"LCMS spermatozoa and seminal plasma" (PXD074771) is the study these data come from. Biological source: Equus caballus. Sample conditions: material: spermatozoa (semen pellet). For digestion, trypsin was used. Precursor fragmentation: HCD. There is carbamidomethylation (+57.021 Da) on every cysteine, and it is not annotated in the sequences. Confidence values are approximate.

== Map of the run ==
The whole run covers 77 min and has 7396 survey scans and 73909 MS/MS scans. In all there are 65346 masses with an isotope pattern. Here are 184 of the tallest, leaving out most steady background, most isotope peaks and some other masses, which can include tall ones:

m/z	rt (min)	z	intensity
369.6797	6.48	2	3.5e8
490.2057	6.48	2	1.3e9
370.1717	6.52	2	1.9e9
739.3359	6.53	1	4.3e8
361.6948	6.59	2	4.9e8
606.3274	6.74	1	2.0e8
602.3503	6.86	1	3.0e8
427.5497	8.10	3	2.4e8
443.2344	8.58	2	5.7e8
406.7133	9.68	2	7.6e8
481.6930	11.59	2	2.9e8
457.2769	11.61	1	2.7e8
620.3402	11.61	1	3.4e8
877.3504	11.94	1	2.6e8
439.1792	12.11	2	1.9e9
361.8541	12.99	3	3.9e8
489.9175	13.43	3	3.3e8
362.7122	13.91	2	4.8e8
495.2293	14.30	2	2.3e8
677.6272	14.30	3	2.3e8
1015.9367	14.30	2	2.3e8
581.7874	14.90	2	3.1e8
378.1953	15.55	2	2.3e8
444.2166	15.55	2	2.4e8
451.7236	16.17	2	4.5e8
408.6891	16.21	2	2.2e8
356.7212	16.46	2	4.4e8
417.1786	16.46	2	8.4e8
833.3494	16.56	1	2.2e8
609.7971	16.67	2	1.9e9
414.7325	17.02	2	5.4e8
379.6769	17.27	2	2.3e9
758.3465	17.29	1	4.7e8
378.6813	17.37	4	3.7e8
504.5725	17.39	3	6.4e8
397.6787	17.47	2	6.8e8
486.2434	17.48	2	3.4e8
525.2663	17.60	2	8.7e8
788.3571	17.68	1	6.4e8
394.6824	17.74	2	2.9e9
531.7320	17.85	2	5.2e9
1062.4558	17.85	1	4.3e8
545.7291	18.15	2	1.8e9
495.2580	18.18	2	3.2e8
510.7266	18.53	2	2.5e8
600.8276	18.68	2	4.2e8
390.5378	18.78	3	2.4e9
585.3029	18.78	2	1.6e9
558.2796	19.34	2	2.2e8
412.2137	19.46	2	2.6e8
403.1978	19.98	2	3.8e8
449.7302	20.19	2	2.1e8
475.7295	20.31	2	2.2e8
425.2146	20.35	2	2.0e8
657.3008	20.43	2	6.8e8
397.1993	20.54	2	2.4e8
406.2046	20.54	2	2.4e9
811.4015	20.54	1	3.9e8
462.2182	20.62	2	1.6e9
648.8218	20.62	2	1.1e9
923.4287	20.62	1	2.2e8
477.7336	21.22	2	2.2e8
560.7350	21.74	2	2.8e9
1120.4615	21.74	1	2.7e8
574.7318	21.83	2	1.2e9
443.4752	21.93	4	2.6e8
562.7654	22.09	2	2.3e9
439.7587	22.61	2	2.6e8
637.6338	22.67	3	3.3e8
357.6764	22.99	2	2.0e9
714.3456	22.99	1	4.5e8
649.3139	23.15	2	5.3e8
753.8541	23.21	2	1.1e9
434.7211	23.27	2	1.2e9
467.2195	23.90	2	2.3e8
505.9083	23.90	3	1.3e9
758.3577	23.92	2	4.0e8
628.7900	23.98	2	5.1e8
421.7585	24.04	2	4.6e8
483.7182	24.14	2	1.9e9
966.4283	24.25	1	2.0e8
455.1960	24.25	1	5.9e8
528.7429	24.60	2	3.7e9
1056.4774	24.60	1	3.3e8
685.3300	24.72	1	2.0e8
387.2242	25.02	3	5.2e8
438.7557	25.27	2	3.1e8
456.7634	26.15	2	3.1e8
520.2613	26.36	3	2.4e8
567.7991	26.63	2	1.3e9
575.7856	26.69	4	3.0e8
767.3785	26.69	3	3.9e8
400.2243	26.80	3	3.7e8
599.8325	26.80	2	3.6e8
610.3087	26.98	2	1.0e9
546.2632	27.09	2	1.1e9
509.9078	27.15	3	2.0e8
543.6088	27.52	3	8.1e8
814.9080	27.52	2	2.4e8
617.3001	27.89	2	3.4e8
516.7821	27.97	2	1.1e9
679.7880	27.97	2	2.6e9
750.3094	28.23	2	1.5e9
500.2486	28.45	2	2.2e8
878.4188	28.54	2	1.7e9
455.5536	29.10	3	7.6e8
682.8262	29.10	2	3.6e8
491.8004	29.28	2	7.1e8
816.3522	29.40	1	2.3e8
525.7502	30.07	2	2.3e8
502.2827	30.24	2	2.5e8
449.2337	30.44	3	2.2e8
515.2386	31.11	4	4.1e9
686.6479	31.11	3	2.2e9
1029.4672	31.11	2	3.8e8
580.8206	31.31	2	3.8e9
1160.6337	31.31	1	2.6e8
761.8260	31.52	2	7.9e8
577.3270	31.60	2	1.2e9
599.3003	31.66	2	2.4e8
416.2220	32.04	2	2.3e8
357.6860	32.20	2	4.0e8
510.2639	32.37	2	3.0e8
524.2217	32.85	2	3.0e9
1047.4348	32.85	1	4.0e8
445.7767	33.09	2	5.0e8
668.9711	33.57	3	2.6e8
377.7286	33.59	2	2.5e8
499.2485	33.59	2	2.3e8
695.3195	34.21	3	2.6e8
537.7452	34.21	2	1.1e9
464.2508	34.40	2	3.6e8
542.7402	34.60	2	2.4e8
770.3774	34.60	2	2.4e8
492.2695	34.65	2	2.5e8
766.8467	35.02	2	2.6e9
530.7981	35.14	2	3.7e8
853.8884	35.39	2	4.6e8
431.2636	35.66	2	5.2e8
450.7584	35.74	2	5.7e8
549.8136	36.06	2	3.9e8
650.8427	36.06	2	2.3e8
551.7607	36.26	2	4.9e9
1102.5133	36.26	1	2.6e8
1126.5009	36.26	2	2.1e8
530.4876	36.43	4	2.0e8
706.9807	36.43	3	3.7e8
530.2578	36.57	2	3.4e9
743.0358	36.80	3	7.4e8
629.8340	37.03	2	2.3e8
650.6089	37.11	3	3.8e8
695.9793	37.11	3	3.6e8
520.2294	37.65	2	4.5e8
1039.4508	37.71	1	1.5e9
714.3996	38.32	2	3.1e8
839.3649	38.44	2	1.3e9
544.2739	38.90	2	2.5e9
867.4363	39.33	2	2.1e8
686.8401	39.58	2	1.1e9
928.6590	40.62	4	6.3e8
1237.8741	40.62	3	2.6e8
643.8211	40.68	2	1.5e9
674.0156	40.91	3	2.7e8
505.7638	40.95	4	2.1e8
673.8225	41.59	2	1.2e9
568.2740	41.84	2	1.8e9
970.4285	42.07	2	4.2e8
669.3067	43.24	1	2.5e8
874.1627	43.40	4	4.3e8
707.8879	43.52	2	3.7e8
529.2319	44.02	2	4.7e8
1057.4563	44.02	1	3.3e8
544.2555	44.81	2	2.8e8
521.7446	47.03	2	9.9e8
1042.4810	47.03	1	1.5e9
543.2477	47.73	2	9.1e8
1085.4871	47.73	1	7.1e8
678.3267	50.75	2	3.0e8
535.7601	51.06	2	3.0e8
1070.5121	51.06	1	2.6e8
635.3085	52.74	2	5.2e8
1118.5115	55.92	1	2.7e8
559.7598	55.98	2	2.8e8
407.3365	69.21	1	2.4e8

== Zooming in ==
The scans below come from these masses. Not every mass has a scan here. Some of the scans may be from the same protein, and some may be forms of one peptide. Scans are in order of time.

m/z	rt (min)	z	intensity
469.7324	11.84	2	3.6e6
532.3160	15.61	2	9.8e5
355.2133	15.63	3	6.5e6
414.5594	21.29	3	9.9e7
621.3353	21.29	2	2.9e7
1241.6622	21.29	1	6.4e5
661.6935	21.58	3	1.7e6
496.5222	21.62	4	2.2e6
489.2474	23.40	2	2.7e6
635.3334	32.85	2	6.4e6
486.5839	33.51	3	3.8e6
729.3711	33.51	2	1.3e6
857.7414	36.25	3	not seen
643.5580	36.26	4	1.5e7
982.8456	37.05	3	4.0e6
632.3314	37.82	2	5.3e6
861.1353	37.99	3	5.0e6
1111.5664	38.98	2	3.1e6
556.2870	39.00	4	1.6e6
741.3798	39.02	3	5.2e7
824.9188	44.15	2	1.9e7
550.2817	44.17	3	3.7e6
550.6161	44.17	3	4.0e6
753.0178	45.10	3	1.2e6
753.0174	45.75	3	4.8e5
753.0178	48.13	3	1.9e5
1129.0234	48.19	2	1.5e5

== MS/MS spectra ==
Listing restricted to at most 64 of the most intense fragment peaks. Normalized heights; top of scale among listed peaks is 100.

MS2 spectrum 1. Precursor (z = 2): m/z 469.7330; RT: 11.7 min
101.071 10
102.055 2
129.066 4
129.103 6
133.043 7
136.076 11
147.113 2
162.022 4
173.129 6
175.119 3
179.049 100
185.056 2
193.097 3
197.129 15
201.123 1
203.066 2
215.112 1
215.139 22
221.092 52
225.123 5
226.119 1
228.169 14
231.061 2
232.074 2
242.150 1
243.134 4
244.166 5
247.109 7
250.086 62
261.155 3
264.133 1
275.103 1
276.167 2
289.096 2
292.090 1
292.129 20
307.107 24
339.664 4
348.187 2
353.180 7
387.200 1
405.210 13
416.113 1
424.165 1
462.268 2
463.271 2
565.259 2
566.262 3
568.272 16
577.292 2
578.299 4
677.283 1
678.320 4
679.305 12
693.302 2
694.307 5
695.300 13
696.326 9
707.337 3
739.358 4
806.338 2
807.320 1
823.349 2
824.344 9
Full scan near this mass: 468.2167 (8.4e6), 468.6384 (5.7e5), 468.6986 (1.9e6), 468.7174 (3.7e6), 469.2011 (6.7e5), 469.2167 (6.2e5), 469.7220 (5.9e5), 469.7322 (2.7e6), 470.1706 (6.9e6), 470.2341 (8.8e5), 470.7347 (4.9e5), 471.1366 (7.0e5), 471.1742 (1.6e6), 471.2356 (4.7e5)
Peak labels: 147.113 (y1 +K); 261.155 (y2 +N); 348.187 (y3 +S); 405.210 (y4 +G); 568.272 (y5 +Y); 696.326 (y6 +Q); 243.134 (b2 +EI); 129.103 (y1-H2O); 387.200 (y4-H2O); 679.305 (y6-NH3); 339.664 (y6-H2O(2+)); 225.123 (b2-H2O); 353.180 (b3-H2O); 102.055 (a1); 215.139 (a2); 101.071 (Q immonium); 136.076 (Y immonium)
Interpretation: EIQYGSNK
Confidence: 99%
Protein: Acrosin (ACR, F6ZRT9)

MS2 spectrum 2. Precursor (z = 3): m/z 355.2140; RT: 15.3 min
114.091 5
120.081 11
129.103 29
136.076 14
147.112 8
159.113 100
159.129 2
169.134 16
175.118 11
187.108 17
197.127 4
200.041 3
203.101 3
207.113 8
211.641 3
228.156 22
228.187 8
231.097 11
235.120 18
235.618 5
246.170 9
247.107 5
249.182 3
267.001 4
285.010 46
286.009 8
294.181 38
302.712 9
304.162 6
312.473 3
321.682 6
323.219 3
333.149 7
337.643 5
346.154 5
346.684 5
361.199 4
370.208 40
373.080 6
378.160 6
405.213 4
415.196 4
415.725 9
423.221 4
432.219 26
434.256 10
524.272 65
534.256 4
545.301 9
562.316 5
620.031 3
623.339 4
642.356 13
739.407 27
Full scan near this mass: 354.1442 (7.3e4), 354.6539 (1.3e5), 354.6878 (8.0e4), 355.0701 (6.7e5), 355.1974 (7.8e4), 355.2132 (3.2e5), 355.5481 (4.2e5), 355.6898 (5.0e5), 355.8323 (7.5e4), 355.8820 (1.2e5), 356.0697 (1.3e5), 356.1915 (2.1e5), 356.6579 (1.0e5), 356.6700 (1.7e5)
Peak labels: 175.118 (y1 +R); 304.162 (y2 +E); 432.219 (y3 +Q); 545.301 (y4 +L); 642.356 (y5 +P); 321.682 (y5(2+)); 739.407 (y6 +P); 370.208 (y6(2+)); 434.256 (y7(2+) +K); 197.127 (b2 +PV); 211.641 (b4(2+) +KP); 415.196 (y3-NH3); 361.199 (y6-H2O(2+)); 169.134 (a2)
Interpretation: PVKPPLQER
Confidence: 99%
Protein: Acrosin (ACR, F6ZRT9)

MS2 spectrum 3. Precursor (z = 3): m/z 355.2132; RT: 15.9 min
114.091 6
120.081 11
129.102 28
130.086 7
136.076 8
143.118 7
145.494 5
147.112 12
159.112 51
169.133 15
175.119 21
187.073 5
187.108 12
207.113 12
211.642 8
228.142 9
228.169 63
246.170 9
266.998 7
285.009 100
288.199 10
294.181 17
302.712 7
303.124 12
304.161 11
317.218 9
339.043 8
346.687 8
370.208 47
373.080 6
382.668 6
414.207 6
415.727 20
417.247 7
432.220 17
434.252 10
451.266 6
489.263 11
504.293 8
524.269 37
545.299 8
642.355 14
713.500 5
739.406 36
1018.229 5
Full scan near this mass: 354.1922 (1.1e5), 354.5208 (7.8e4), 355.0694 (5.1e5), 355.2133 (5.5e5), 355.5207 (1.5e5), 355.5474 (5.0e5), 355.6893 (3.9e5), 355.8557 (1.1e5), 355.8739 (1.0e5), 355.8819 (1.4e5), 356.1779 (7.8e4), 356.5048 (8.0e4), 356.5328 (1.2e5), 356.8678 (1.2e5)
Same precursor as scan 2. Shared peaks include that scan's y1, y2, y3, y4, y5, y6, y6(2+) and y7(2+).
Peak labels: 175.119 (y1 +R); 304.161 (y2 +E); 432.220 (y3 +Q); 545.299 (y4 +L); 642.355 (y5 +P); 739.406 (y6 +P); 370.208 (y6(2+)); 434.252 (y7(2+) +K); 211.642 (b4(2+)); 414.207 (y3-H2O); 169.133 (a2)
Interpretation: PVKPPLQER
Confidence: 99%
Protein: Acrosin (ACR, F6ZRT9)

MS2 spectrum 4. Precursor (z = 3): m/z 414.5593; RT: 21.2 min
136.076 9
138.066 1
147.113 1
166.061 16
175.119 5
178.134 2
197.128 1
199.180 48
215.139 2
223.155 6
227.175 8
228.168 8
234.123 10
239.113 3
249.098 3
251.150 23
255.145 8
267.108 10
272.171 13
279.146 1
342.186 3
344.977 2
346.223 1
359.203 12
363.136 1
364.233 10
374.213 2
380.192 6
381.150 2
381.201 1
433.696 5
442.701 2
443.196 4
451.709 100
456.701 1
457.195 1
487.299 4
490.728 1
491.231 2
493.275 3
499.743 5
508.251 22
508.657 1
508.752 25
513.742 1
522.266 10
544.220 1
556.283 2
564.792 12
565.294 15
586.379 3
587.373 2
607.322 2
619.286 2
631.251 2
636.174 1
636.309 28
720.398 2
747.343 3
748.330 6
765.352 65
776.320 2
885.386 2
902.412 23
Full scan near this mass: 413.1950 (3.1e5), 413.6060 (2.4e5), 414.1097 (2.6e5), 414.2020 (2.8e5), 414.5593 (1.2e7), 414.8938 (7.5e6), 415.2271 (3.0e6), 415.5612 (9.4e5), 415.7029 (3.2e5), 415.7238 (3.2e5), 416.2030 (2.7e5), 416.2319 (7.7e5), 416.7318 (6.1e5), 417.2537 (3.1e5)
Peak labels: 175.119 (y1 +R); 272.171 (y2 +P); 359.203 (y3 +S); 522.266 (y4 +Y); 636.309 (y5 +N); 765.352 (y6 +E); 902.412 (y7 +H); 451.709 (y7(2+)); 508.251 (y8(2+) +I); 564.792 (y9(2+) +I); 227.175 (b2 +II); 720.398 (b6); 255.145 (y2-NH3); 619.286 (y5-NH3); 747.343 (y6-H2O); 748.330 (y6-NH3); 885.386 (y7-NH3); 442.701 (y7-H2O(2+)); 443.196 (y7-NH3(2+)); 499.743 (y8-NH3(2+)); 556.283 (y9-NH3(2+)); 199.180 (a2); 223.155 (internal IH-CO); 239.113 (internal HE-CO); 249.098 (internal HE-H2O); 251.150 (internal IH); 267.108 (internal HE); 364.233 (internal IIH); 380.192 (internal IHE); 381.150 (internal HEN); 493.275 (internal IIHE); 136.076 (Y immonium); 508.752 (y8(2+) M+1); 565.294 (y9(2+) M+1)
Interpretation: IIIHENYSPR
Confidence: 99%
Protein: Acrosin (ACR, F6ZRT9)

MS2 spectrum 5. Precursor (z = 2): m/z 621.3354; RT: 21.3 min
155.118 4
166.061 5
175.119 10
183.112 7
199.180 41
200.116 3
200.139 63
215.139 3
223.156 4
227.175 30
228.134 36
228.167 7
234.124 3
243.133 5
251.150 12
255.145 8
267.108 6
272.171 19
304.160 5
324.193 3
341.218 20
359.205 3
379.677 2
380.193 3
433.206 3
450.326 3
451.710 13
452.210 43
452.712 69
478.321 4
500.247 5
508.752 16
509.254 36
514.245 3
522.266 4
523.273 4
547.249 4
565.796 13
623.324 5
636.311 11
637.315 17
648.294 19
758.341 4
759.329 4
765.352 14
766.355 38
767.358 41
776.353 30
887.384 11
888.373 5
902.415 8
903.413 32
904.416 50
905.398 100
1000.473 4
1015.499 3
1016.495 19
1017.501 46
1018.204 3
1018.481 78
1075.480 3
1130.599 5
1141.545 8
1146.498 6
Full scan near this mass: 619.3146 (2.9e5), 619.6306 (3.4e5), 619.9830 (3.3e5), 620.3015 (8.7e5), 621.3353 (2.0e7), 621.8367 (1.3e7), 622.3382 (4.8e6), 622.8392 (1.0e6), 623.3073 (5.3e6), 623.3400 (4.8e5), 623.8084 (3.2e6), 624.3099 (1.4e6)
Same neutral mass as scan 4, at another charge and at about the same time. Recurring here: that scan's y1, y2, y3, y4, y5, y6, y7 and y7(2+).
Peak labels: 175.119 (y1 +R); 272.171 (y2 +P); 359.205 (y3 +S); 522.266 (y4 +Y); 636.311 (y5 +N); 765.352 (y6 +E); 902.415 (y7 +H); 451.710 (y7(2+)); 1015.499 (y8 +I); 227.175 (b2 +II); 255.145 (y2-NH3); 199.180 (a2)
Interpretation: IIIHENYSPR
Confidence: 99%
Protein: Acrosin (ACR, F6ZRT9)

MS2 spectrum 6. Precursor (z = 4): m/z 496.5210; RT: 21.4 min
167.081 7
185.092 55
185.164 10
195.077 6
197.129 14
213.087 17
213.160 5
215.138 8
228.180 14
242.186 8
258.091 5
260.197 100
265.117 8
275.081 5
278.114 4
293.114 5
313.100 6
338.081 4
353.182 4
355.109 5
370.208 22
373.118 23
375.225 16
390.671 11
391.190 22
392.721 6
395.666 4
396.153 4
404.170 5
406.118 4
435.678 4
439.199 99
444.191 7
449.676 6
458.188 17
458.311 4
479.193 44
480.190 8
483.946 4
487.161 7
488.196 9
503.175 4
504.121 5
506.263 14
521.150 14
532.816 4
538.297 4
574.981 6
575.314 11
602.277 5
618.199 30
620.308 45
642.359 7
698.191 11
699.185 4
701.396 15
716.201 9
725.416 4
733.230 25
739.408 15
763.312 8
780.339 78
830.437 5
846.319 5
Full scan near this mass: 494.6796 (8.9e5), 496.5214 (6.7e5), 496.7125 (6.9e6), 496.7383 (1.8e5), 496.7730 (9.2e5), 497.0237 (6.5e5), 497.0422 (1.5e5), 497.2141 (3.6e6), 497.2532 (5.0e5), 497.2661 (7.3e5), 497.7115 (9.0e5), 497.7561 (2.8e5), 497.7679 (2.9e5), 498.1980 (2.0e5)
Compared with scan 2, this peptide measures about 919.43 Da heavier. Recurring here: that scan's y5, y6 and y6(2+).
Peak labels: 642.359 (y5); 739.408 (y6 +P); 370.208 (y6(2+)); 725.416 (y13(2+)); 483.946 (y13(3+)); 538.297 (y14(3+) +Y); 353.182 (b3-H2O); 215.138 (a2)
Interpretation: EIQYGSNKPVKPPLQER
Confidence: 90%
Protein: Acrosin (ACR, F6ZRT9)
Likely co-fragmented peptide: DPCNMDLK, 2+, precursor 496.71. Ions: 213.087 (b2); 260.197 (y2); 373.118 (b3); 375.225 (y3); 487.161 (b4); 506.263 (y4); 618.199 (b5); 620.308 (y5); 733.230 (b6); 780.339 (y6); 846.319 (b7)

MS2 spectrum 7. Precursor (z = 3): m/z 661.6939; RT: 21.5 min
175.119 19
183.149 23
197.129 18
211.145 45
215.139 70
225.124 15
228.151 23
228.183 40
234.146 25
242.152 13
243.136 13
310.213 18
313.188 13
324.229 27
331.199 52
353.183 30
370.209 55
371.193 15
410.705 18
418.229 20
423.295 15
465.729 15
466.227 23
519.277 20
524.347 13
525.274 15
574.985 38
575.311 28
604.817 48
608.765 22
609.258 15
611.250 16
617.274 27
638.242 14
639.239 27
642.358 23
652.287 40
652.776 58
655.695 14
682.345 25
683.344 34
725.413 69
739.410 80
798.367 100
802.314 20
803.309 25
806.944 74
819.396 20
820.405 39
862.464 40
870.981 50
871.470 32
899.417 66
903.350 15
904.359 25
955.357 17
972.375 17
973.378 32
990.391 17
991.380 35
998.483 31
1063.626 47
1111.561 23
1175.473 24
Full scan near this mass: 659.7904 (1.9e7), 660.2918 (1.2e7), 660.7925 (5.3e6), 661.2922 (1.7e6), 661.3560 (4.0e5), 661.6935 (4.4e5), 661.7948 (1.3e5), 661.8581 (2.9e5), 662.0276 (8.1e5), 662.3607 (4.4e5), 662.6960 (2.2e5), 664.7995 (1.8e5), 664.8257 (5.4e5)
The same neutral mass as scan 6, in a different charge state and at about the same time. Shared peaks include scan 6's y5, y6, y6(2+) and y13(2+).
Peak labels: 175.119 (y1 +R); 642.358 (y5); 739.410 (y6 +P); 370.209 (y6(2+)); 1063.626 (y9 +PVK); 725.413 (y13(2+)); 806.944 (y14(2+) +Y); 870.981 (y15(2+) +Q); 243.136 (b2 +EI); 371.193 (b3 +Q); 862.464 (y15-NH3(2+)); 225.124 (b2-H2O); 353.183 (b3-H2O); 215.139 (a2); 655.695 (prec-H2O(3+))
Interpretation: EIQYGSNKPVKPPLQER
Confidence: 90%
Protein: Acrosin (ACR, F6ZRT9)

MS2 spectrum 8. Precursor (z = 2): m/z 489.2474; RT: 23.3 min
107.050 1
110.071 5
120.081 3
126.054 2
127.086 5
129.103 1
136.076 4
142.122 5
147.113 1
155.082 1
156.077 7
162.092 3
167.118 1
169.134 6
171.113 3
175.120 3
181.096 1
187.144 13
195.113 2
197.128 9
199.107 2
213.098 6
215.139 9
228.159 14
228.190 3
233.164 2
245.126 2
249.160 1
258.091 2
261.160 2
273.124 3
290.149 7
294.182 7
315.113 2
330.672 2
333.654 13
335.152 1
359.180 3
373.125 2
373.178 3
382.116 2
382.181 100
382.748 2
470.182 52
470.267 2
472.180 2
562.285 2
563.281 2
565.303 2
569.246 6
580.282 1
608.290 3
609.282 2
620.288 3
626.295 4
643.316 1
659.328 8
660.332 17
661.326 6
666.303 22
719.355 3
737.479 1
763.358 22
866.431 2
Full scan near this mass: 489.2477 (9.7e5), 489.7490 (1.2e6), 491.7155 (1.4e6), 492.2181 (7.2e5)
Peak labels: 156.077 (y1 +H); 213.098 (y2 +G); 373.125 (y3 +C); 470.182 (y4 +P); 569.246 (y5 +V); 666.303 (y6 +P); 333.654 (y6(2+)); 763.358 (y7 +P); 382.181 (y7(2+)); 215.139 (b2 +IT); 197.128 (b2-H2O); 294.182 (b3-H2O); 187.144 (a2); 167.118 (internal PP-CO); 171.113 (internal TP-CO); 181.096 (internal TP-H2O); 195.113 (internal PP); 199.107 (internal TP); 258.091 (internal PC); 315.113 (internal PCG); 608.290 (internal PPVPCG); 110.071 (H immonium)
Interpretation: ITPPVPCGH
Confidence: 99%
Protein: Acrosin (ACR, F6ZRT9)

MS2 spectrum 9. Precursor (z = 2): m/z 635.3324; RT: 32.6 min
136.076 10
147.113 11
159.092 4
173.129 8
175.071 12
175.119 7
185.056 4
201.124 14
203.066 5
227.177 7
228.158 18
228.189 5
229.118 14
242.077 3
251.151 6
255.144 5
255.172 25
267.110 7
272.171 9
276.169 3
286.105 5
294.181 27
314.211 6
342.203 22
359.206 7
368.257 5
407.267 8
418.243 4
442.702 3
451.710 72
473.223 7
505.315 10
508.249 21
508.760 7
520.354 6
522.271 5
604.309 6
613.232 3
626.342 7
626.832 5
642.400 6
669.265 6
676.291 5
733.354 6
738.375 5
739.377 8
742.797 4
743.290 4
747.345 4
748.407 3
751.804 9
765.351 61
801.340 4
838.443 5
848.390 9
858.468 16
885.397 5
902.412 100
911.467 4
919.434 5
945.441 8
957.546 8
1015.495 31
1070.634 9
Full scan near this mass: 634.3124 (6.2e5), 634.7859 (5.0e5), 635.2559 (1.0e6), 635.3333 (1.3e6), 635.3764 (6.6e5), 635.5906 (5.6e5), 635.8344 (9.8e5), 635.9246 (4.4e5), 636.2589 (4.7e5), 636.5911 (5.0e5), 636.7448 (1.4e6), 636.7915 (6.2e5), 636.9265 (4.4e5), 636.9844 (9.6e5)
Against scan 5, this peptide measures about 27.99 Da heavier. Shared peaks include scan 5's y1, y2, y3, y4, y6, y7, y7(2+) and y8. Shifted by that mass: that scan's b2 to 255.172.
Peak labels: 175.119 (y1 +R); 272.171 (y2 +P); 359.206 (y3 +S); 522.271 (y4 +Y); 765.351 (y6 +EN); 902.412 (y7 +H); 451.710 (y7(2+)); 1015.495 (y8 +I); 508.249 (y8(2+)); 255.172 (b2 +(fo)-II); 368.257 (b3 +I); 505.315 (b4 +H); 748.407 (b6 +EN); 911.467 (b7 +Y); 255.144 (y2-NH3); 747.345 (y6-H2O); 885.397 (y7-NH3); 442.702 (y7-H2O(2+)); 227.177 (a2); 251.151 (internal IH); 267.110 (internal HE); 136.076 (Y immonium)
Interpretation: (fo)-IIIHENYSPR
Confidence: 85%
Alternatives: something else [15%]
Protein: Acrosin (ACR, F6ZRT9)

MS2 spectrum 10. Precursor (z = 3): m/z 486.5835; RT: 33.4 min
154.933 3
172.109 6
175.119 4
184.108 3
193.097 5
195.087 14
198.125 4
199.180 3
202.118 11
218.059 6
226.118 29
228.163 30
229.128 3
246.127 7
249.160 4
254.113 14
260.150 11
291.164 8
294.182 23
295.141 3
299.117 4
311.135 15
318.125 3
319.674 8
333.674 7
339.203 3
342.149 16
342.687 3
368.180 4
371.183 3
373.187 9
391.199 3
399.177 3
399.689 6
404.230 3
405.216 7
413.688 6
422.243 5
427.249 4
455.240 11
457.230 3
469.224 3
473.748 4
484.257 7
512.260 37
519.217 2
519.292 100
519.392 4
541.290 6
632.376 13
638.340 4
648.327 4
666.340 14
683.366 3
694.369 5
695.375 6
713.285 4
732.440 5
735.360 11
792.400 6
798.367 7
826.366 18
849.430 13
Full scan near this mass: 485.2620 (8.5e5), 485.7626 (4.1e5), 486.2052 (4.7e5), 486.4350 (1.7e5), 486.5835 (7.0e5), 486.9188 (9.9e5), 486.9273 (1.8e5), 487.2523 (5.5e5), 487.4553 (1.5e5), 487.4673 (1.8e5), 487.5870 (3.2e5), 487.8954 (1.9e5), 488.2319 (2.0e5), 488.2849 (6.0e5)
Peak labels: 294.182 (y2 +FK); 422.243 (y3 +Q); 519.292 (y4 +P); 260.150 (y4(2+)); 632.376 (y5 +L); 792.400 (y6 +C); 849.430 (y7 +G); 473.748 (y8(2+) +P); 195.087 (b2 +GH); 455.240 (b4 +FI); 512.260 (b5 +G); 666.340 (b7 +PG); 333.674 (b7(2+)); 826.366 (b8 +C); 413.688 (b8(2+)); 404.230 (y3-H2O); 405.216 (y3-NH3); 648.327 (b7-H2O); 427.249 (a4); 638.340 (a7); 798.367 (a8); 198.125 (internal PQ-CO); 218.059 (internal GC); 226.118 (internal PQ); 339.203 (internal LPQ); 373.187 (internal PQF)
Interpretation: GHFIGPGCLPQFK
Confidence: 99%
Protein: Acrosin (ACR, F6ZRT9)

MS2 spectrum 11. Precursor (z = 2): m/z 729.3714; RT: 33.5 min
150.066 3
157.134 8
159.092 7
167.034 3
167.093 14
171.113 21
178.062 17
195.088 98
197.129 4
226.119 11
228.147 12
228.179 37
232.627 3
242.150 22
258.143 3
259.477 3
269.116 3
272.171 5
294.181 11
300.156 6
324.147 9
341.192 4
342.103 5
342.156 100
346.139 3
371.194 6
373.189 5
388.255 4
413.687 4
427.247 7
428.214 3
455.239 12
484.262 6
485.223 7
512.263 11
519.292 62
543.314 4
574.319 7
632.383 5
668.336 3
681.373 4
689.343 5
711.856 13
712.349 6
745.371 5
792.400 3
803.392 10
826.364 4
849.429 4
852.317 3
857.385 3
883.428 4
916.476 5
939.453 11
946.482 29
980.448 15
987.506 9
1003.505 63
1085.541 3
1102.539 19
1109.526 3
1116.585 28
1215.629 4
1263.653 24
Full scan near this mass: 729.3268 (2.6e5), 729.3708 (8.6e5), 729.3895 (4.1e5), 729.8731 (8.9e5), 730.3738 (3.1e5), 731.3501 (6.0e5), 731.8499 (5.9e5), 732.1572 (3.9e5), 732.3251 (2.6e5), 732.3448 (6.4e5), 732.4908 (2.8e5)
Same neutral mass as scan 10, in a different charge state and at about the same time. Recurring here: that scan's b5, b8, b8(2+), y2, y4, y5, y6 and y7.
Peak labels: 294.181 (y2 +FK); 519.292 (y4 +PQ); 632.383 (y5 +L); 792.400 (y6 +C); 849.429 (y7 +G); 946.482 (y8 +P); 1003.505 (y9 +G); 1116.585 (y10 +I); 1263.653 (y11 +F); 195.088 (b2 +GH); 342.156 (b3 +F); 455.239 (b4 +I); 512.263 (b5 +G); 826.364 (b8 +PGC); 413.687 (b8(2+)); 939.453 (b9 +L); 324.147 (b3-H2O); 167.093 (a2); 427.247 (a4); 171.113 (internal IG); 226.119 (internal PQ); 373.189 (internal PQF)
Interpretation: GHFIGPGCLPQFK
Confidence: 99%
Protein: Acrosin (ACR, F6ZRT9)

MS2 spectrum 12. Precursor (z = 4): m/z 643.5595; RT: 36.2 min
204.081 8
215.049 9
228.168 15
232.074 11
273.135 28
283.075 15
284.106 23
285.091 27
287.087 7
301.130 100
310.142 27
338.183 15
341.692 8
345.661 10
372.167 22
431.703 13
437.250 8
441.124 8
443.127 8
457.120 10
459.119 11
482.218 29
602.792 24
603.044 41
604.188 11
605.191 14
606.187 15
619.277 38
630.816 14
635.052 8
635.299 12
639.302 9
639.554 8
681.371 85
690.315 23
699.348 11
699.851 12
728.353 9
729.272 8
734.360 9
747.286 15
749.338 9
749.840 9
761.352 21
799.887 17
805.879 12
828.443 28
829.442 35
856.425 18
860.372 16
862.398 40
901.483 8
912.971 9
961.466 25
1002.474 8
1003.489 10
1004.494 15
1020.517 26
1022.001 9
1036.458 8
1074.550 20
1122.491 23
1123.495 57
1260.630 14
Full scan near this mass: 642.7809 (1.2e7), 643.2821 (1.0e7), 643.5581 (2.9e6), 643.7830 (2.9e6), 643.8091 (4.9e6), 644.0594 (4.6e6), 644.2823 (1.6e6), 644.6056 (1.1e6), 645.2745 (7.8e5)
Peak labels: 482.218 (y3 +CFR); 619.277 (y4 +H); 310.142 (y4(2+)); 690.315 (y5 +A); 345.661 (y5(2+)); 761.352 (y6 +A); 862.398 (y7 +T); 431.703 (y7(2+)); 961.466 (y8 +V); 1074.550 (y9 +L); 1260.630 (y10 +W); 630.816 (y10(2+)); 699.348 (y11(2+) +H); 799.887 (y13(2+) +NS); 856.425 (y14(2+) +L); 912.971 (y15(2+) +L); 1020.517 (y18(2+) +GGT); 602.792 (y21(4+) +HAC); 301.130 (b2 +YH); 372.167 (b3 +A); 747.286 (b7); 860.372 (b8 +L); 749.338 (b13(2+)); 805.879 (b14(2+) +L); 729.272 (b7-H2O); 273.135 (a2); 639.302 (prec-NH3(4+)); 204.081 (internal AC-CO); 232.074 (internal AC); 603.044 (y21(4+) M+1); 639.554 (prec-NH3(4+) M+1); 699.851 (y11(2+) M+1); 749.840 (b13(2+) M+1)
Interpretation: YHACGGTLLNSHWLVTAAHCFR
Confidence: 99%
Protein: Acrosin (ACR, F6ZRT9)

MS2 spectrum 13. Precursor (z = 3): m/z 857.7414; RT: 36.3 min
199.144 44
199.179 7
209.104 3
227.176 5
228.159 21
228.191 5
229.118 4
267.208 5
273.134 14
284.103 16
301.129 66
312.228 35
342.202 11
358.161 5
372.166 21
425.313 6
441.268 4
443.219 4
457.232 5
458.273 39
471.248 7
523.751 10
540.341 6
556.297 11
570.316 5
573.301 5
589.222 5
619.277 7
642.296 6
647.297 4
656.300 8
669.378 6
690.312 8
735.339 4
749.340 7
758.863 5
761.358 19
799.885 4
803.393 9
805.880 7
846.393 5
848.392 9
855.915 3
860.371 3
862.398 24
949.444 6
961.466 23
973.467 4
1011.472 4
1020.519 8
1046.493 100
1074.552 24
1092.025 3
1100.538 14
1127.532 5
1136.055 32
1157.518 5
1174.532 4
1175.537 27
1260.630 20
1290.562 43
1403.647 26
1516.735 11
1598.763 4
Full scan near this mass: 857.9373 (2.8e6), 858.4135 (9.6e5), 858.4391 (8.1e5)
Same neutral mass as scan 12, in a different charge state and at about the same time. The peaks in common include scan 12's y5, y6, y7, y8, y9, y10, y13(2+) and y18(2+).
Peak labels: 619.277 (y4); 690.312 (y5 +A); 761.358 (y6 +A); 862.398 (y7 +T); 961.466 (y8 +V); 1074.552 (y9 +L); 1260.630 (y10 +W); 1598.763 (y13 +NSH); 799.885 (y13(2+)); 1020.519 (y18(2+)); 1100.538 (y19(2+) +C); 1136.055 (y20(2+) +A); 803.393 (y21(3+) +H); 301.129 (b2 +YH); 372.166 (b3 +A); 589.222 (b5 +CG); 860.371 (b8 +GTL); 1174.532 (b11 +LNS); 656.300 (b12(2+) +H); 749.340 (b13(2+) +W); 805.880 (b14(2+) +L); 1092.025 (y19-NH3(2+)); 1127.532 (y20-NH3(2+)); 647.297 (b12-H2O(2+)); 273.134 (a2)
Interpretation: YHACGGTLLNSHWLVTAAHCFR
Confidence: 99%
Protein: Acrosin (ACR, F6ZRT9)
Likely co-fragmented peptide: VVILDEPTSGMDPVSR, 2+, precursor 857.94. Ions: 199.144 (b2); 312.228 (b3); 425.313 (b4); 458.273 (y4); 540.341 (b5); 573.301 (y5); 669.378 (b6); 848.392 (y8); 949.444 (y9); 1046.493 (y10); 1175.537 (y11); 1290.562 (y12); 1403.647 (y13); 1516.735 (y14)

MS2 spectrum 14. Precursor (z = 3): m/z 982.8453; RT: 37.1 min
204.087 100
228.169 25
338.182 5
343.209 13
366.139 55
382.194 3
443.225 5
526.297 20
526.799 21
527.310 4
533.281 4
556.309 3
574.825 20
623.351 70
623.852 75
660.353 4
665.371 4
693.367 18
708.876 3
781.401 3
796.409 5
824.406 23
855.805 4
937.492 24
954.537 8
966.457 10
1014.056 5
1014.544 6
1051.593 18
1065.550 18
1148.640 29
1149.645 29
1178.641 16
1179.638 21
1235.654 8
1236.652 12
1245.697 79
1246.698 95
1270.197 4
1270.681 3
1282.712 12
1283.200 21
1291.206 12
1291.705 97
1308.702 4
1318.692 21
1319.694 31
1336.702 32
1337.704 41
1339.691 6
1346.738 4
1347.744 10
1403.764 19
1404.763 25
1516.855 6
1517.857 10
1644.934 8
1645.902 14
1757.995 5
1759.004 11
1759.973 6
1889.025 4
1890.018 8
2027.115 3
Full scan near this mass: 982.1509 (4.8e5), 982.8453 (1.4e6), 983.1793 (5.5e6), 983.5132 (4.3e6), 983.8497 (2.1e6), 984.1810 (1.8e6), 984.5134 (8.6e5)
Peak labels: 343.209 (y3 +PAR); 954.537 (y9); 1051.593 (y10 +P); 526.297 (y10(2+)); 1148.640 (y11 +P); 574.825 (y11(2+)); 1245.697 (y12 +P); 623.351 (y12(2+)); 1346.738 (y13 +T); 1403.764 (y14 +G); 1516.855 (y15 +L); 1757.995 (y17 +IQ); 1889.025 (y18 +M); 443.225 (b5); 556.309 (b6 +L); 693.367 (b7 +H); 824.406 (b8 +M); 937.492 (b9 +I); 1065.550 (b10 +Q); 533.281 (b10(2+)); 1178.641 (b11 +L); 1235.654 (b12 +G); 1336.702 (b13 +T); 338.182 (b7-H2O(2+)); 1318.692 (b13-H2O); 708.876 (b14-NH3(2+)); 665.371 (a7); 796.409 (a8); 1308.702 (a13); 204.087 (ox HexNAc); 366.139 (ox HexHexNAc); 1291.206 (Y0(2+)); 382.194 (internal LHM); 526.799 (y10(2+) M+1); 623.852 (y12(2+) M+1); 1149.645 (y11 M+1); 1179.638 (b11 M+1); 1246.698 (y12 M+1); 1319.694 (b13-H2O M+1); 1337.704 (b13 M+1); 1404.763 (y14 M+1); 1517.857 (y15 M+1); 1890.018 (y18 M+1)
Interpretation: IGSNALHMIQLGTPPPPTTQALPAR plus O-linked sugar of composition HexNAc1Hex1 (+365.132 Da), site not determined
Confidence: 90%
Protein: Acrosin (ACR, F6ZRT9)

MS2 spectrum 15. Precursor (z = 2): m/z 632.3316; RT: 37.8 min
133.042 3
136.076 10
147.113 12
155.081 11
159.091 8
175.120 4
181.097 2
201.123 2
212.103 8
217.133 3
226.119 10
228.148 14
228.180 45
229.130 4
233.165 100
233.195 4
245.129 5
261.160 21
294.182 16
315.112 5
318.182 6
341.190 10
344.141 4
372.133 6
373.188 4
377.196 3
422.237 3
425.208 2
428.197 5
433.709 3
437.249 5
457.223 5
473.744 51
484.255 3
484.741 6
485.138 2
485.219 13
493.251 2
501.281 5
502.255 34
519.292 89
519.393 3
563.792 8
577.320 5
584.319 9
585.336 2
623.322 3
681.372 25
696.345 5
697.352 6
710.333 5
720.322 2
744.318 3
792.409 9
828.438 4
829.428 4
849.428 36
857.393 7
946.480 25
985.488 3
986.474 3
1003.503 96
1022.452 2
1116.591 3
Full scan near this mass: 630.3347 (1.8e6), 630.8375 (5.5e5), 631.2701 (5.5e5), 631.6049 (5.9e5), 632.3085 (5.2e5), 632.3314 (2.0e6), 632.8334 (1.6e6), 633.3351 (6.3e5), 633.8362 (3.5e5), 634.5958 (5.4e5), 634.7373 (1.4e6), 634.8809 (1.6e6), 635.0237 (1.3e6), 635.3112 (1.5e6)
Relative to scan 11, the neutral mass is about 194.08 Da lighter. Shared peaks include scan 11's y2, y4, y6, y7, y8, y9 and y10. Moved by the same mass: that scan's b4 to 261.160 (b2 here), b5 to 318.182 (b3 here).
Peak labels: 147.113 (y1 +K); 294.182 (y2 +F); 422.237 (y3 +Q); 519.292 (y4 +P); 792.409 (y6 +CL); 849.428 (y7 +G); 946.480 (y8 +P); 473.744 (y8(2+)); 1003.503 (y9 +G); 502.255 (y9(2+)); 1116.591 (y10 +I); 261.160 (b2 +FI); 318.182 (b3 +G); 501.281 (y4-H2O); 986.474 (y9-NH3); 233.165 (a2); 623.322 (prec-H2O(2+)); 155.081 (internal GP); 212.103 (internal GPG); 226.119 (internal PQ); 315.112 (internal PGC); 372.133 (internal GPGC); 373.188 (internal PQF); 428.197 (internal PGCL); 133.042 (C(cam) immonium)
Interpretation: FIGPGCLPQFK
Confidence: 99%
Protein: Acrosin (ACR, F6ZRT9)

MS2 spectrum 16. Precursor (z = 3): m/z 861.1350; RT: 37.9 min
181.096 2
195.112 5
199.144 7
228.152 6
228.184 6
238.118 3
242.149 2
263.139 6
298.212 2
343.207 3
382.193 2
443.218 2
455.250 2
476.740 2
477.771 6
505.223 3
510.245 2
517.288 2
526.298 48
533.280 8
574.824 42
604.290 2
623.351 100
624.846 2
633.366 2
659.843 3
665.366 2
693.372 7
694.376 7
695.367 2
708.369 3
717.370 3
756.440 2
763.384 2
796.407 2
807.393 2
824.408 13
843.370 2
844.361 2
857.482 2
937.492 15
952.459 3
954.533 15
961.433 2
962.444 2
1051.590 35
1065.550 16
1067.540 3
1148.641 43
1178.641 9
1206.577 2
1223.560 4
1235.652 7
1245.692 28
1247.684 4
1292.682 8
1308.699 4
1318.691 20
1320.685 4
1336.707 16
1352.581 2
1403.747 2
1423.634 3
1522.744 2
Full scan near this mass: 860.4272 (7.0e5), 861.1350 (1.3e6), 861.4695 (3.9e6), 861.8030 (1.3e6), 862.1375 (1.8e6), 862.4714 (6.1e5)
Peak labels: 343.207 (y3 +PAR); 756.440 (y7); 857.482 (y8 +T); 954.533 (y9 +P); 477.771 (y9(2+)); 1051.590 (y10 +P); 526.298 (y10(2+)); 1148.641 (y11 +P); 574.824 (y11(2+)); 1245.692 (y12 +P); 623.351 (y12(2+)); 1403.747 (y14 +GT); 443.218 (b5); 693.372 (b7 +LH); 824.408 (b8 +M); 937.492 (b9 +I); 1065.550 (b10 +Q); 533.280 (b10(2+)); 1178.641 (b11 +L); 1235.652 (b12 +G); 1336.707 (b13 +T); 517.288 (y10-H2O(2+)); 665.366 (y13-NH3(2+)); 1318.691 (b13-H2O); 659.843 (b13-H2O(2+)); 708.369 (b14-H2O(2+)); 195.112 (internal PP); 242.149 (internal IQ); 382.193 (internal LHM)
Interpretation: IGSNALHMIQLGTPPPPTTQALPAR
Confidence: 99%
Protein: Acrosin (ACR, F6ZRT9)

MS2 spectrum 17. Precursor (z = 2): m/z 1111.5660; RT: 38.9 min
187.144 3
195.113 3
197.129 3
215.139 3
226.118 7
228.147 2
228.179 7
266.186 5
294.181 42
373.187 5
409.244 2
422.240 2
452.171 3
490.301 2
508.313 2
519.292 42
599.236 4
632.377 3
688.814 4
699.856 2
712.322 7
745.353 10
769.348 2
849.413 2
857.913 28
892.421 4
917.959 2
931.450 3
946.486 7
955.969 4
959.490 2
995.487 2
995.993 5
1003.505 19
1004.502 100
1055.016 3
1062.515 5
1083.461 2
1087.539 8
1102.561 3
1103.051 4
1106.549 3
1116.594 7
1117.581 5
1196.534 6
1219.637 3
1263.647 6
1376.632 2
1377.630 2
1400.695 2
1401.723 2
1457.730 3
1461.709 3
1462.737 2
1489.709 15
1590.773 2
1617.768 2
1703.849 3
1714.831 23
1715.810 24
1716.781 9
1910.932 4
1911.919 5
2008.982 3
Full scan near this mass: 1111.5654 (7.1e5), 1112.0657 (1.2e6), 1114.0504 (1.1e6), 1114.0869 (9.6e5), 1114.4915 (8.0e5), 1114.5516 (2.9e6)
Relative to scan 10, this peptide measures about 764.39 Da heavier. Shared peaks include that scan's y2, y3, y4, y5 and y7. Shifted by that mass: that scan's b2 to 959.490 (b9 here), b4 to 1219.637 (b11 here), b8 to 1590.773 (b15 here).
Peak labels: 294.181 (y2 +FK); 422.240 (y3 +Q); 519.292 (y4 +P); 632.377 (y5 +L); 849.413 (y7 +GC); 946.486 (y8 +P); 1003.505 (y9 +G); 1116.594 (y10 +I); 1263.647 (y11 +F); 1400.695 (y12 +H); 1457.730 (y13 +G); 1617.768 (y14 +C); 1714.831 (y15 +P); 857.913 (y15(2+)); 1910.932 (y17 +PV); 955.969 (y17(2+)); 1004.502 (y18(2+) +P); 1055.016 (y19(2+) +T); 215.139 (b2 +IT); 409.244 (b4 +PP); 508.313 (b5 +V); 959.490 (b9); 1106.549 (b10 +F); 1219.637 (b11 +I); 1590.773 (b15); 1703.849 (b16 +L); 995.993 (y18-NH3(2+)); 197.129 (b2-H2O); 490.301 (b5-H2O); 1911.919 (b18-NH3); 187.144 (a2); 1102.561 (prec-H2O(2+)); 1103.051 (prec-NH3(2+)); 195.113 (internal PP); 226.118 (internal PQ); 373.187 (internal PQF); 452.171 (internal PCGH); 599.236 (internal PCGHF); 712.322 (internal PCGHFI)
Interpretation: ITPPVPCGHFIGPGCLPQFK
Confidence: 99%
Protein: Acrosin (ACR, F6ZRT9)

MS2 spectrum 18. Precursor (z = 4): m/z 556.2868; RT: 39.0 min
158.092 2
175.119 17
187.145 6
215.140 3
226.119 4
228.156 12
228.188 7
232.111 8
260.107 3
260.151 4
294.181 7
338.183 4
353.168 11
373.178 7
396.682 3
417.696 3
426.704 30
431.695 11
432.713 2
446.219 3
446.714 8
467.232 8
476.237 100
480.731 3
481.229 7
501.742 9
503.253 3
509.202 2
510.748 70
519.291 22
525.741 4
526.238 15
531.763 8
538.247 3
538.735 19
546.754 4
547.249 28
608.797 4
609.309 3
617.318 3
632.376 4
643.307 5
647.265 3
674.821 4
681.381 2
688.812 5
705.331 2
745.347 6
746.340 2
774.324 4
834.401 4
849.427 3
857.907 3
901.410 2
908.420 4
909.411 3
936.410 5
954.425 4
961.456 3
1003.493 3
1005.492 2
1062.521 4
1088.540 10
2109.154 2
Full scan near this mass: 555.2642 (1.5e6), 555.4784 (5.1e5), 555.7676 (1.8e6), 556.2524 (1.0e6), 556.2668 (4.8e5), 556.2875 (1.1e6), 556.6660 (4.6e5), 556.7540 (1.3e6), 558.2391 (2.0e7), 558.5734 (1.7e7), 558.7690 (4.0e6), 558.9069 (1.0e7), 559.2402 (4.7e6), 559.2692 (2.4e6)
Same neutral mass as scan 17, in a different charge state and at about the same time. Shared peaks include that scan's b2, y2, y4, y5, y7, y9 and y15(2+).
Peak labels: 294.181 (y2 +FK); 519.291 (y4 +PQ); 260.151 (y4(2+)); 632.376 (y5 +L); 849.427 (y7 +GC); 1003.493 (y9 +GP); 857.907 (y15(2+)); 215.140 (b2 +IT); 1088.540 (b10-H2O); 187.145 (a2)
Interpretation: ITPPVPCGHFIGPGCLPQFK
Confidence: 90%
Protein: Acrosin (ACR, F6ZRT9)

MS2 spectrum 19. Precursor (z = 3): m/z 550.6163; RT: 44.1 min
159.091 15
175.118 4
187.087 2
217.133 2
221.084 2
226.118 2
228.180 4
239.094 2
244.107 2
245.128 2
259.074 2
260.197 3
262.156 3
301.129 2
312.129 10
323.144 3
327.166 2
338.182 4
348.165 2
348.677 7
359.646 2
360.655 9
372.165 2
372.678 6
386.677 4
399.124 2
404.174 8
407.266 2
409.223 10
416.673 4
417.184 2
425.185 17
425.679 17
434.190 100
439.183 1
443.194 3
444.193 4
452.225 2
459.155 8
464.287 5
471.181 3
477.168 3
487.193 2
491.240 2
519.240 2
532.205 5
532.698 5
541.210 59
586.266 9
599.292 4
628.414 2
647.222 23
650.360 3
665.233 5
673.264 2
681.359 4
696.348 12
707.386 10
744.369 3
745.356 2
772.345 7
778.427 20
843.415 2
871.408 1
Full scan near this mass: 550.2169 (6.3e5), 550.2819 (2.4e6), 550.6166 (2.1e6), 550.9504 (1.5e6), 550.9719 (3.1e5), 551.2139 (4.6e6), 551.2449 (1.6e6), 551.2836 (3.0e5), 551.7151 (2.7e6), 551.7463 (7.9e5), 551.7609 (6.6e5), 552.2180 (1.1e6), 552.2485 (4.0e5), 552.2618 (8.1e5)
Peak labels: 260.197 (y2 +LK); 407.266 (y3 +F); 464.287 (y4 +G); 650.360 (y5 +W); 707.386 (y6 +G); 778.427 (y7 +A); 586.266 (b5); 772.345 (b6 +W); 871.408 (b7 +V); 843.415 (a7); 159.091 (W immonium)
Interpretation: VPQTCWVAGWGFLK picked at isotope +1
Confidence: 99%
Protein: Acrosin (ACR, F6ZRT9)

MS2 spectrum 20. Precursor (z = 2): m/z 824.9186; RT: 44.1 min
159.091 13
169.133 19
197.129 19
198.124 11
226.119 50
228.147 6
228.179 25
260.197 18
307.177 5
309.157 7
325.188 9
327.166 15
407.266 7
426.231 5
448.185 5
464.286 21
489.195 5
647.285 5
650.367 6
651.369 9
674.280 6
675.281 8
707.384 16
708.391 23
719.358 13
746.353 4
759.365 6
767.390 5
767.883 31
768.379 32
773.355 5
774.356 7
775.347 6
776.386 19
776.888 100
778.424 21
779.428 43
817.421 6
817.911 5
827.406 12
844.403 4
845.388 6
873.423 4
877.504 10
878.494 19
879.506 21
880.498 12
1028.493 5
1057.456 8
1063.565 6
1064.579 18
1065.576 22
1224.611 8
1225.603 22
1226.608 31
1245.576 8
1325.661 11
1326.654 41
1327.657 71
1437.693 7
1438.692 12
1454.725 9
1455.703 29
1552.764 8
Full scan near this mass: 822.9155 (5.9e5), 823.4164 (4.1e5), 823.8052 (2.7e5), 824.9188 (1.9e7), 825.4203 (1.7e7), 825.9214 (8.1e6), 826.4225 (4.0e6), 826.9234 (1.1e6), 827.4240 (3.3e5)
Peak labels: 260.197 (y2 +LK); 407.266 (y3 +F); 464.286 (y4 +G); 650.367 (y5 +W); 707.384 (y6 +G); 778.424 (y7 +A); 877.504 (y8 +V); 1063.565 (y9 +W); 197.129 (b2 +VP); 325.188 (b3 +Q); 426.231 (b4 +T); 307.177 (b3-H2O); 169.133 (a2); 159.091 (W immonium)
Interpretation: VPQTCWVAGWGFLK
Confidence: 99%
Protein: Acrosin (ACR, F6ZRT9)

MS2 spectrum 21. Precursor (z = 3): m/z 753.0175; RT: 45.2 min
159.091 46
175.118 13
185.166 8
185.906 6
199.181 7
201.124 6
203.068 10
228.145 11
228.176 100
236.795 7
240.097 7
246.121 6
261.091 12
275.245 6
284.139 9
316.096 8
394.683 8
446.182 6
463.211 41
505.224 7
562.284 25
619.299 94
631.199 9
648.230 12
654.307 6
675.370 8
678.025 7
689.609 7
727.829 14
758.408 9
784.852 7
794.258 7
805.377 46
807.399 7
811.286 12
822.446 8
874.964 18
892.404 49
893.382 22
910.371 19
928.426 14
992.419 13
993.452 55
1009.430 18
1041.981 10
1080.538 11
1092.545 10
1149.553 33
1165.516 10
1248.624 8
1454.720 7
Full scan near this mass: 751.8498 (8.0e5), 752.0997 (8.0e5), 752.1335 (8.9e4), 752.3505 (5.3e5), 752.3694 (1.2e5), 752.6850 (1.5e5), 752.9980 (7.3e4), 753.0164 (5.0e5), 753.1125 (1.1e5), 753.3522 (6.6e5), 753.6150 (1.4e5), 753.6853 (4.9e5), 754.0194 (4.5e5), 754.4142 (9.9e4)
Peak labels: 175.118 (y1 +R); 463.211 (y4 +GCA); 562.284 (y5 +V); 619.299 (y6 +G); 805.377 (y7 +W); 892.404 (y8 +S); 993.452 (y9 +T); 1092.545 (y10 +V); 1149.553 (y11 +G); 1248.624 (y12 +V); 203.068 (b2 +DS); 648.230 (b6); 811.286 (b7 +Y); 910.371 (b8 +V); 1009.430 (b9 +V); 1165.516 (b11 +VG); 228.145 (y2-H2O); 446.182 (y4-NH3); 394.683 (y7-NH3(2+)); 316.096 (b3-H2O); 631.199 (b6-NH3); 794.258 (b7-NH3); 992.419 (b9-NH3); 201.124 (internal VT); 261.091 (internal ME); 159.091 (W immonium)
Interpretation: DSMENAYVVVGVTSWGVGCAR
Confidence: 99%
Protein: Acrosin (ACR, F6ZRT9)

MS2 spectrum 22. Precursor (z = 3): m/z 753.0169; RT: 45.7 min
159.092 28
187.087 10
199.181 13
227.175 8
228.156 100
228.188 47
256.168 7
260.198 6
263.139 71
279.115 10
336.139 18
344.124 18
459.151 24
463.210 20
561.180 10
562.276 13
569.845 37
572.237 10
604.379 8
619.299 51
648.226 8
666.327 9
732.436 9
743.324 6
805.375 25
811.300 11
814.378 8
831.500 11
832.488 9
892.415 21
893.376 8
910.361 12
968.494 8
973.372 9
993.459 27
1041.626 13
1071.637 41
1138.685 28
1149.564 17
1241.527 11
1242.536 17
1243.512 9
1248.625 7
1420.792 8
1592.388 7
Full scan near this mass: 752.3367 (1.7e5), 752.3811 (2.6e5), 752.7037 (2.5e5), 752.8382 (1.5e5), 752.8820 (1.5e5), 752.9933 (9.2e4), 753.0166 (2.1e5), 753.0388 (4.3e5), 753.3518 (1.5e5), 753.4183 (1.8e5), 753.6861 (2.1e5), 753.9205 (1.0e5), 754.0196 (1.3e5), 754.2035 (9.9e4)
Same precursor as scan 21. Recurring here: scan 21's y4, y5, y6, y7, y8, y9, y11 and y12.
Peak labels: 463.210 (y4); 562.276 (y5 +V); 619.299 (y6 +G); 805.375 (y7 +W); 892.415 (y8 +S); 993.459 (y9 +T); 1149.564 (y11 +GV); 1248.625 (y12 +V); 648.226 (b6); 811.300 (b7 +Y); 910.361 (b8 +V); 256.168 (internal VVG); 159.092 (W immonium)
Interpretation: DSMENAYVVVGVTSWGVGCAR
Confidence: 99%
Protein: Acrosin (ACR, F6ZRT9)

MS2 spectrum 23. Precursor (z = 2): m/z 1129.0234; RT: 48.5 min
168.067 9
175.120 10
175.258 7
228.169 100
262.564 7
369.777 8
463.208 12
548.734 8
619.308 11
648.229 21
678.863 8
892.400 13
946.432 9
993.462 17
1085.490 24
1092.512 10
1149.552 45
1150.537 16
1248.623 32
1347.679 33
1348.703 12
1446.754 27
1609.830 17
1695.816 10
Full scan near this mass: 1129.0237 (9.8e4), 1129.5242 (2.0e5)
The same neutral mass as scan 21, in a different charge state, but 3 min later. Shared peaks include that scan's b6, y1, y4, y6, y8, y9, y11 and y12.
Peak labels: 175.120 (y1 +R); 463.208 (y4 +GCA); 619.308 (y6 +GV); 892.400 (y8 +SW); 993.462 (y9 +T); 1092.512 (y10 +V); 1149.552 (y11 +G); 1248.623 (y12 +V); 1347.679 (y13 +V); 1446.754 (y14 +V); 1609.830 (y15 +Y); 648.229 (b6)
Interpretation: DSMENAYVVVGVTSWGVGCAR
Confidence: 99%
Protein: Acrosin (ACR, F6ZRT9)

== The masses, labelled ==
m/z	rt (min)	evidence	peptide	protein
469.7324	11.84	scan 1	EIQYGSNK	ACR
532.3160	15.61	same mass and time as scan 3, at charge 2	PVKPPLQER	ACR
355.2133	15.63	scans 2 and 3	PVKPPLQER	ACR
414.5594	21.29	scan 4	IIIHENYSPR	ACR
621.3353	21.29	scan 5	IIIHENYSPR	ACR
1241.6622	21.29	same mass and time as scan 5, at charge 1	IIIHENYSPR	ACR
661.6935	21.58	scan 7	EIQYGSNKPVKPPLQER	ACR
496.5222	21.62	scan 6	EIQYGSNKPVKPPLQER	ACR
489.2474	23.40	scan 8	ITPPVPCGH	ACR
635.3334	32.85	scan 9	(fo)-IIIHENYSPR	ACR
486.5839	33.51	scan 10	GHFIGPGCLPQFK	ACR
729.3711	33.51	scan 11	GHFIGPGCLPQFK	ACR
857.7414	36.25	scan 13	YHACGGTLLNSHWLVTAAHCFR	ACR
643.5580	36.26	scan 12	YHACGGTLLNSHWLVTAAHCFR	ACR
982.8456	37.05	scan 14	IGSNALHMIQLGTPPPPTTQALPAR, carrying O-linked sugar of composition HexNAc1Hex1 (+365.132 Da) at an undetermined site	ACR
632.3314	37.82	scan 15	FIGPGCLPQFK	ACR
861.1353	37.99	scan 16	IGSNALHMIQLGTPPPPTTQALPAR	ACR
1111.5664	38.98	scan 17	ITPPVPCGHFIGPGCLPQFK	ACR
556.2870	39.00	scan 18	ITPPVPCGHFIGPGCLPQFK	ACR
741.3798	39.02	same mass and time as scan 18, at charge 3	ITPPVPCGHFIGPGCLPQFK	ACR
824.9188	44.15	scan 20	VPQTCWVAGWGFLK	ACR
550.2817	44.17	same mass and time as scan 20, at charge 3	VPQTCWVAGWGFLK	ACR
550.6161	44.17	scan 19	VPQTCWVAGWGFLK picked at isotope +1	ACR
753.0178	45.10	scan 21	DSMENAYVVVGVTSWGVGCAR	ACR
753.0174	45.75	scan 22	DSMENAYVVVGVTSWGVGCAR	ACR
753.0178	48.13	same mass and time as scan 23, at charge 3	DSMENAYVVVGVTSWGVGCAR	ACR
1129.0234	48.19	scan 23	DSMENAYVVVGVTSWGVGCAR	ACR

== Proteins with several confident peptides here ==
- Scans 1, 2, 3, 4, 5, 6, 7, 8, 9, 10, 11, 12, 13, 14, 15, 16, 17, 18, 19, 20, 21, 22 and 23: 12 peptides of Acrosin (ACR, F6ZRT9). These scans cover residues 71-92, 108-124, 129-138, 149-168, 174-187, 249-269 and 290-314 of its 402 residues.